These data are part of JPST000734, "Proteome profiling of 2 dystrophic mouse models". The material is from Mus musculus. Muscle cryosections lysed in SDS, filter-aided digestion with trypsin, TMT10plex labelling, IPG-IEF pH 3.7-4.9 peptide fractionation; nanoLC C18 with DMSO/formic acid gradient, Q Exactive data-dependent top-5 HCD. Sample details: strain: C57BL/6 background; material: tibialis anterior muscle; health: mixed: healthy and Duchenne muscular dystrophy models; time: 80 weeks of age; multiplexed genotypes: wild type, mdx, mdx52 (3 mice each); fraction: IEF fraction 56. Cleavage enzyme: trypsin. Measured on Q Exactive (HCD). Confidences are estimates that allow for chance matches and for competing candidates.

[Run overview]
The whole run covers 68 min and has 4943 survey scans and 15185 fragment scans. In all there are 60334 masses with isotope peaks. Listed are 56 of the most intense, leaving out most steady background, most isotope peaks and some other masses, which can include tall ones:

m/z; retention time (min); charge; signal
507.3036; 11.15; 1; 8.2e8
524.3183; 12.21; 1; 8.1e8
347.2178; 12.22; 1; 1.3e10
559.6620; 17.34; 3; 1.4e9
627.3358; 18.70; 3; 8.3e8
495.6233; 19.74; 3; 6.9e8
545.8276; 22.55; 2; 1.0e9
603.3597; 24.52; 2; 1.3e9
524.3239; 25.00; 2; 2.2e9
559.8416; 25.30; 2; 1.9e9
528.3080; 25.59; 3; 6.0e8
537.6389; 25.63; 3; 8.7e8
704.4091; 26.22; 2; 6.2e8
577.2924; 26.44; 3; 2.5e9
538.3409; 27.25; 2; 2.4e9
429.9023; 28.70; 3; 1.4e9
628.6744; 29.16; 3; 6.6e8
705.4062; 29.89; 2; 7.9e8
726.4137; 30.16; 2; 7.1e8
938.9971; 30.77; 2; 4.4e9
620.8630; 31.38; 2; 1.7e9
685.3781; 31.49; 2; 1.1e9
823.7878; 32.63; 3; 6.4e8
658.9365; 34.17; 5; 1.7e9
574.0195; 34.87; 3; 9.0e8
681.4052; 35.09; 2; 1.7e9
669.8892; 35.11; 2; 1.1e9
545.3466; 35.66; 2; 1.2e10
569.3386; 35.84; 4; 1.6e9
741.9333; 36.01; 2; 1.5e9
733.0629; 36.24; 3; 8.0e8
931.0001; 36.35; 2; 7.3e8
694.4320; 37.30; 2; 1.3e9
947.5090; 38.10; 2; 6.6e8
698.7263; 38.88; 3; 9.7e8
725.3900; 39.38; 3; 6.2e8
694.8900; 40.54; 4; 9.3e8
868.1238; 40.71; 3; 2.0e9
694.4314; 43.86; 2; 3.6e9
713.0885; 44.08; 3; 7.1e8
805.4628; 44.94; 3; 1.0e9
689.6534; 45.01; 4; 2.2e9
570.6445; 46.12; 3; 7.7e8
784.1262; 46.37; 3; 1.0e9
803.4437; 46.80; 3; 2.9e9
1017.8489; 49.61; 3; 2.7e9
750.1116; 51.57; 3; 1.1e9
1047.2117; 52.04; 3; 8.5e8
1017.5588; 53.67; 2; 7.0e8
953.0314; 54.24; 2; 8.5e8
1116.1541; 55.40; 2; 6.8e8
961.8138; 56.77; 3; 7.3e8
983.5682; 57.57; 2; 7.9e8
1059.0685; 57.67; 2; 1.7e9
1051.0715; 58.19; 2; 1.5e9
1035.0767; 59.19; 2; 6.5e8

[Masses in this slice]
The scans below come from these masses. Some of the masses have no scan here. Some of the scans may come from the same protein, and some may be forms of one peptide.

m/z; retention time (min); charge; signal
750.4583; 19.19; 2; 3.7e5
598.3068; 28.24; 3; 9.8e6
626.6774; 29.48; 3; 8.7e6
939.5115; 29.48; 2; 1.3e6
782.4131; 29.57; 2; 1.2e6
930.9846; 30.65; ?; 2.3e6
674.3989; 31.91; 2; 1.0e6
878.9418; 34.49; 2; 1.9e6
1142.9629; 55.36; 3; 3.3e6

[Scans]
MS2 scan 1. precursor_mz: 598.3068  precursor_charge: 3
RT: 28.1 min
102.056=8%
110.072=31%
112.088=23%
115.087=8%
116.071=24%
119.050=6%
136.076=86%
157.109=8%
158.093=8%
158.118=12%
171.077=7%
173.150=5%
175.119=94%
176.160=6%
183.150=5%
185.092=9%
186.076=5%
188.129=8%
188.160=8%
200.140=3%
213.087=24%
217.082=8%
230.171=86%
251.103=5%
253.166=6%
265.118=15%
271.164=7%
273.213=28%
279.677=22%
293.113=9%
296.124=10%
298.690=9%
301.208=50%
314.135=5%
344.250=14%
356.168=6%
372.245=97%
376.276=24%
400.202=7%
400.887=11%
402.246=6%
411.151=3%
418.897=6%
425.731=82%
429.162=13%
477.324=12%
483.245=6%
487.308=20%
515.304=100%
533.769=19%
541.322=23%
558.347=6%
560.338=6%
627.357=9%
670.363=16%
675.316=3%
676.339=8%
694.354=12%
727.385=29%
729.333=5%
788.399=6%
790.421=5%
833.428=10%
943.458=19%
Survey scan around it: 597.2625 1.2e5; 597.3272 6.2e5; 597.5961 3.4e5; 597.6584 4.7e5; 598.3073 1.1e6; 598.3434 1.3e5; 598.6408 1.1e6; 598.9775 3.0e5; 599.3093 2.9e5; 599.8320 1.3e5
What each peak is: 175.119 y1 +R, 558.347 y4 +NLR, 279.677 y4²⁺, 425.731 y6²⁺ +YE, 483.245 y7²⁺ +D, 533.769 y8²⁺ +T, 301.208 b1 +(+229.16)-A, 372.245 b2 +A, 515.304 b3 +E(+14.02), 727.385 b5 +PD, 943.458 b7 +TD, 157.109 y1-H2O, 158.093 y1-NH3, 541.322 y4-NH3, 271.164 y4-NH3²⁺, 670.363 y5-NH3, 833.428 y6-NH3, 273.213 a1, 344.250 a2, 487.308 a3, 185.092 internal PD-CO, 213.087 internal PD, 217.082 internal DT, 265.118 internal YE-CO, 293.113 internal YE, 296.124 internal PDT-H2O, 314.135 internal PDT, 429.162 internal PDTD, 102.056 immonium E, 112.088 immonium R-NH3, 136.076 immonium Y, 230.171 tag ion
Peptide call: (+229.16)-AAE(+14.02)PDTDYENLRR - 90%

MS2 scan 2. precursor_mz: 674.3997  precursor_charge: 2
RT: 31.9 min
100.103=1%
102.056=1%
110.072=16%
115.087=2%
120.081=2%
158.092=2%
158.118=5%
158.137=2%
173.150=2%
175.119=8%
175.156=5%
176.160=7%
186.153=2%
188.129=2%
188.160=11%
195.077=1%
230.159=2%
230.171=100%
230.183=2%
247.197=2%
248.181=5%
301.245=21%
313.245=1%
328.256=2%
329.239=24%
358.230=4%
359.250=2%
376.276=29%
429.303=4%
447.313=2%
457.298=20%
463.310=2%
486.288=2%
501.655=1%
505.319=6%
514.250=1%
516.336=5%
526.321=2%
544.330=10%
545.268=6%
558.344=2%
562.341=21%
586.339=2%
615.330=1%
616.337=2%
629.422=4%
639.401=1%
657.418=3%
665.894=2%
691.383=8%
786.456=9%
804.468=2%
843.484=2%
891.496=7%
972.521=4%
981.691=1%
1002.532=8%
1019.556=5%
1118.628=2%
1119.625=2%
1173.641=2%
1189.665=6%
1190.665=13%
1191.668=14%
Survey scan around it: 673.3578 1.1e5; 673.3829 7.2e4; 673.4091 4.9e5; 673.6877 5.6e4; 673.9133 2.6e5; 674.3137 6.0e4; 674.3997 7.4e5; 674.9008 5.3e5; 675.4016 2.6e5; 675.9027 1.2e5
What each peak is: 376.276 y1 +K(+229.16), 505.319 y2 +E, 562.341 y3 +G, 691.383 y4 +E, 804.468 y5 +L, 891.496 y6 +S, 1019.556 y7 +Q, 329.239 b1 +(+229.16)-V, 457.298 b2 +Q, 544.330 b3 +S, 657.418 b4 +L, 786.456 b5 +E, 843.484 b6 +G, 972.521 b7 +E, 359.250 y1-NH3, 1002.532 y7-NH3, 526.321 b3-H2O, 639.401 b4-H2O, 301.245 a1, 429.303 a2, 516.336 a3, 629.422 a4, 102.056 immonium E, 230.171 tag ion
Peptide call: (+229.16)-VQSLEGEK(+229.16) - 99%

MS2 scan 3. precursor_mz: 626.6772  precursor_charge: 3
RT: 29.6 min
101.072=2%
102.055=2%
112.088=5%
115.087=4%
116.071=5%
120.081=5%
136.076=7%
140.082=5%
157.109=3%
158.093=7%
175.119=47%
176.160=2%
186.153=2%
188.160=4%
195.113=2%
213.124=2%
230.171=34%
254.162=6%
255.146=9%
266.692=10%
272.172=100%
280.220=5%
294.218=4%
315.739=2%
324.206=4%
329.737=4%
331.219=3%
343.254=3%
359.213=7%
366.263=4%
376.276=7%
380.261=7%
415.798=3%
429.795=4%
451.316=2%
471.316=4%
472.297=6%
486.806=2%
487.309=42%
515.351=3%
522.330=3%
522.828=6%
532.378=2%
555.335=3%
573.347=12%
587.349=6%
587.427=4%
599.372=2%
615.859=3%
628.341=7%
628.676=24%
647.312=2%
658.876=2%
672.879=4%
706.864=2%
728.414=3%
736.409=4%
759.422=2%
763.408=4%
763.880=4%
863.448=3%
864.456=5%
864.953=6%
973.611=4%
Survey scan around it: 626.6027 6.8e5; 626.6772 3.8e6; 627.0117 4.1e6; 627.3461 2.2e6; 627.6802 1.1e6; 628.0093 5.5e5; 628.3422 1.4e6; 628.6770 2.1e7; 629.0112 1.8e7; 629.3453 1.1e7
What each peak is: 175.119 y1 +R, 272.172 y2 +P, 587.427 b1 +(+229.16)-K(+229.16), 294.218 b1²⁺, 329.737 b2²⁺ +A, 380.261 b3²⁺ +T, 429.795 b4²⁺ +V, 973.611 b5 +D, 487.309 b5²⁺, 522.828 b6²⁺ +A, 587.349 b7²⁺ +E, 615.859 b8²⁺ +G, 672.879 b9²⁺ +N, 157.109 y1-H2O, 158.093 y1-NH3, 254.162 y2-H2O, 255.146 y2-NH3, 102.055 immonium E, 112.088 immonium R-NH3, 120.081 immonium F, 230.171 tag ion
Peptide call: (+229.16)-K(+229.16)ATVDAEGNFDPR - 99%

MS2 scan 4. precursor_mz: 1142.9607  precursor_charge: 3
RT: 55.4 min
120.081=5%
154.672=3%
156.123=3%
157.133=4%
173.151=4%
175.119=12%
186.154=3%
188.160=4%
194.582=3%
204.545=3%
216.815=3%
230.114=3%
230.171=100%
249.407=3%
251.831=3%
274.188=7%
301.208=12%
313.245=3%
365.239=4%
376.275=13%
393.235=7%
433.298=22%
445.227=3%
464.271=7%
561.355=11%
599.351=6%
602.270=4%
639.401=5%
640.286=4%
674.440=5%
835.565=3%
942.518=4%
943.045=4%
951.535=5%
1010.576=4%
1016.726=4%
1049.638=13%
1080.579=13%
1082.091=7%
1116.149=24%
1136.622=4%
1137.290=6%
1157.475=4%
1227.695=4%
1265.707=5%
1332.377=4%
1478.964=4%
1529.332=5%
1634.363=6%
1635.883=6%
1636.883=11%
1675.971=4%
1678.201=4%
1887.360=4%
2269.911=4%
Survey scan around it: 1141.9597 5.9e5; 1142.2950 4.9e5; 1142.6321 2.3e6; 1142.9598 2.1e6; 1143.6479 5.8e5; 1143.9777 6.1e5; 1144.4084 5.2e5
What each peak is: 376.275 y1 +K(+229.16), 433.298 y2 +G, 561.355 y3 +Q, 674.440 y4 +L, 951.535 y14²⁺, 1080.579 y16²⁺ +EE, 393.235 b1 +(+229.16)-Y, 464.271 b2 +A, 1049.638 b5 +LK(+229.16)D, 1265.707 b7 +TD, 365.239 a1, 1136.622 precursor-NH3³⁺, 120.081 immonium F, 230.171 tag ion
Peptide call: (+229.16)-YALK(+229.16)DTDEEVREFLQNNLNLQGK(+229.16) at M+2 - 50% or (+229.16)-YALK(+229.16)DTDEEVREFLQNNLN(+0.98)LQGK(+229.16) at M+1 - 15% or (+229.16)-YALK(+229.16)DTDEEVREFLQN(+0.98)NLNLQGK(+229.16) at M+1 - 10% or (+229.16)-YALK(+229.16)DTDEEVREFLQNN(+0.98)LNLQGK(+229.16) at M+1 - 10%

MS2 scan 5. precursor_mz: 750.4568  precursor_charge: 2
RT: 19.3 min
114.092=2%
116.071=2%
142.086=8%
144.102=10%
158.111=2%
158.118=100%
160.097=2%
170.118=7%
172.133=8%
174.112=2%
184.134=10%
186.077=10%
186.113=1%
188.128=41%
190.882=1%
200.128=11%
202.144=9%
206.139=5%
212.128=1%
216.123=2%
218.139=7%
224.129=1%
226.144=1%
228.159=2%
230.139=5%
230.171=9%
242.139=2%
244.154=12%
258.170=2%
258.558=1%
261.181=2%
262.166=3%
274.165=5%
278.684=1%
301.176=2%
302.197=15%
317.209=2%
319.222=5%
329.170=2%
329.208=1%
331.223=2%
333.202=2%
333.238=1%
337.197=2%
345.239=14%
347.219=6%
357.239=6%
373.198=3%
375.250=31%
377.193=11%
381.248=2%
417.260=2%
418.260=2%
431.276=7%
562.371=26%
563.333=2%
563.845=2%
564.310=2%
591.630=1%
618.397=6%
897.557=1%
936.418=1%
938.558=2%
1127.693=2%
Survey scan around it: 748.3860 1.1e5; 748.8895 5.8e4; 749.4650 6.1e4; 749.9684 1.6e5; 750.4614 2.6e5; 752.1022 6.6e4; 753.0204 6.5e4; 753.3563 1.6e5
What each peak is: nothing assigned
Peptide call: no reliable match

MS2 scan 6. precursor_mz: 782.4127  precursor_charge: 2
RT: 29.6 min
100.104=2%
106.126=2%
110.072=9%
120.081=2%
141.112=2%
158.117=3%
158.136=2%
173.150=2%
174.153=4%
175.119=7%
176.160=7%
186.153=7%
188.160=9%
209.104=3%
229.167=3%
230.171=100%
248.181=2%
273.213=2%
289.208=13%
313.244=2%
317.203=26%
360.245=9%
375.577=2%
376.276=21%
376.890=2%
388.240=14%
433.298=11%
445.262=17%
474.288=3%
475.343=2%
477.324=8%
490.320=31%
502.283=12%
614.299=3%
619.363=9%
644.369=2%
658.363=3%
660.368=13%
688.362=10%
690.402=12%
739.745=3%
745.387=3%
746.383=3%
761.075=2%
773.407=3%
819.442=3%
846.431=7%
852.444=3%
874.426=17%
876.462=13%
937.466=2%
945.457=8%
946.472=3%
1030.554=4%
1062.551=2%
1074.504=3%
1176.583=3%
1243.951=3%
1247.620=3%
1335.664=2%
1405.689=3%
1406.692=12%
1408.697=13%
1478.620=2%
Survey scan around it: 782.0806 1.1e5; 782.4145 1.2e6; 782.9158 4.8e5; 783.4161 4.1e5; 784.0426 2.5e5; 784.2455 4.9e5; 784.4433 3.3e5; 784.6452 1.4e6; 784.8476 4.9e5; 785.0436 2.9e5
What each peak is: 376.276 y1 +K(+229.16), 433.298 y2 +G, 490.320 y3 +G, 619.363 y4 +E, 690.402 y5 +A, 819.442 y6 +E, 876.462 y7 +G, 1062.551 y8 +W, 1176.583 y10 +GG, 1247.620 y11 +A, 317.203 b1 +(+229.16)-S, 388.240 b2 +A, 445.262 b3 +G, 502.283 b4 +G, 688.362 b5 +W, 745.387 b6 +G, 874.426 b7 +E, 945.457 b8 +A, 1074.504 b9 +E, 289.208 a1, 360.245 a2, 474.288 a4, 660.368 a5, 846.431 a7, 773.407 precursor-H2O²⁺, 230.171 tag ion
Peptide call: (+229.16)-SAGGWGEAEGGK(+229.16) - 99%

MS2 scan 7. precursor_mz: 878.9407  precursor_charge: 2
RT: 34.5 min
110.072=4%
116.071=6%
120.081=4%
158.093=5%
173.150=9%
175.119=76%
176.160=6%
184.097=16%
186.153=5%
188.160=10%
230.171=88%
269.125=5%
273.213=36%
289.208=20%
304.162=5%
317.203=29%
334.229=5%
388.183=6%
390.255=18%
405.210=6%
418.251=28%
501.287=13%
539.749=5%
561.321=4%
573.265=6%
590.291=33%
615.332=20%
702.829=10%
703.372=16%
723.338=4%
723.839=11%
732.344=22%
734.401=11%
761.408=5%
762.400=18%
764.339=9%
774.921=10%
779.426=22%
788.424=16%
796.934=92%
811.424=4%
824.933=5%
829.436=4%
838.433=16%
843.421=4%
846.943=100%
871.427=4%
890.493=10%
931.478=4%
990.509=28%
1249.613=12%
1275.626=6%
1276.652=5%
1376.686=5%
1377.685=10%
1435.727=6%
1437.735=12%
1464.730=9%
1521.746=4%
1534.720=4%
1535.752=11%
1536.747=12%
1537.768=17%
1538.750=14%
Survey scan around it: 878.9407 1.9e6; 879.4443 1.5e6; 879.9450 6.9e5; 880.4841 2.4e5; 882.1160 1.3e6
What each peak is: 175.119 y1 +R, 304.162 y2 +E, 405.210 y3 +T, 590.291 y6 +GGA, 703.372 y7 +I, 931.478 y8 +K(+100.02), 317.203 b1 +(+229.16)-S, 418.251 b2 +T, 158.093 y1-NH3, 388.183 y3-NH3, 573.265 y6-NH3, 1376.686 y12-CH4SO, 501.287 b3-CH4SO, 615.332 b4-CH4SO, 762.400 b5-CH4SO, 990.509 b6-CH4SO, 289.208 a1, 390.255 a2, 846.943 precursor-CH4SO²⁺, 120.081 immonium F, 230.171 tag ion
Peptide call: (+229.16)-STM(+15.99)NFK(+100.02)IGGATER - 90%

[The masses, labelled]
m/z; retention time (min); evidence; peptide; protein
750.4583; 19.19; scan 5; unassigned; -
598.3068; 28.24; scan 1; (+229.16)-AAE(+14.02)PDTDYENLRR; Ryr1
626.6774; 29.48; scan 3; (+229.16)-K(+229.16)ATVDAEGNFDPR; Ryr1
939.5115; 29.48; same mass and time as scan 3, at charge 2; (+229.16)-K(+229.16)ATVDAEGNFDPR; Ryr1
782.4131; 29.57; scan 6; (+229.16)-SAGGWGEAEGGK(+229.16); Ryr1
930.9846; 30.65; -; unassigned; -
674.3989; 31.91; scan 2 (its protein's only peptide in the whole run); (+229.16)-VQSLEGEK(+229.16); Map1b (rests on one peptide)
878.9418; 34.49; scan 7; (+229.16)-STM(+15.99)NFK(+100.02)IGGATER; Fh
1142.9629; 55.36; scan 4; (+229.16)-YALK(+229.16)DTDEEVREFLQNNLNLQGK(+229.16) at M+2 (uncertain); Ryr1

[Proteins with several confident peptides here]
- Scans 1, 3, 4 and 6: 4 peptides of Ryanodine receptor 1 (Ryr1, E9PZQ0). These scans cover residues 1326-1350, 2727-2739 and 3541-3563 of its 5035 residues.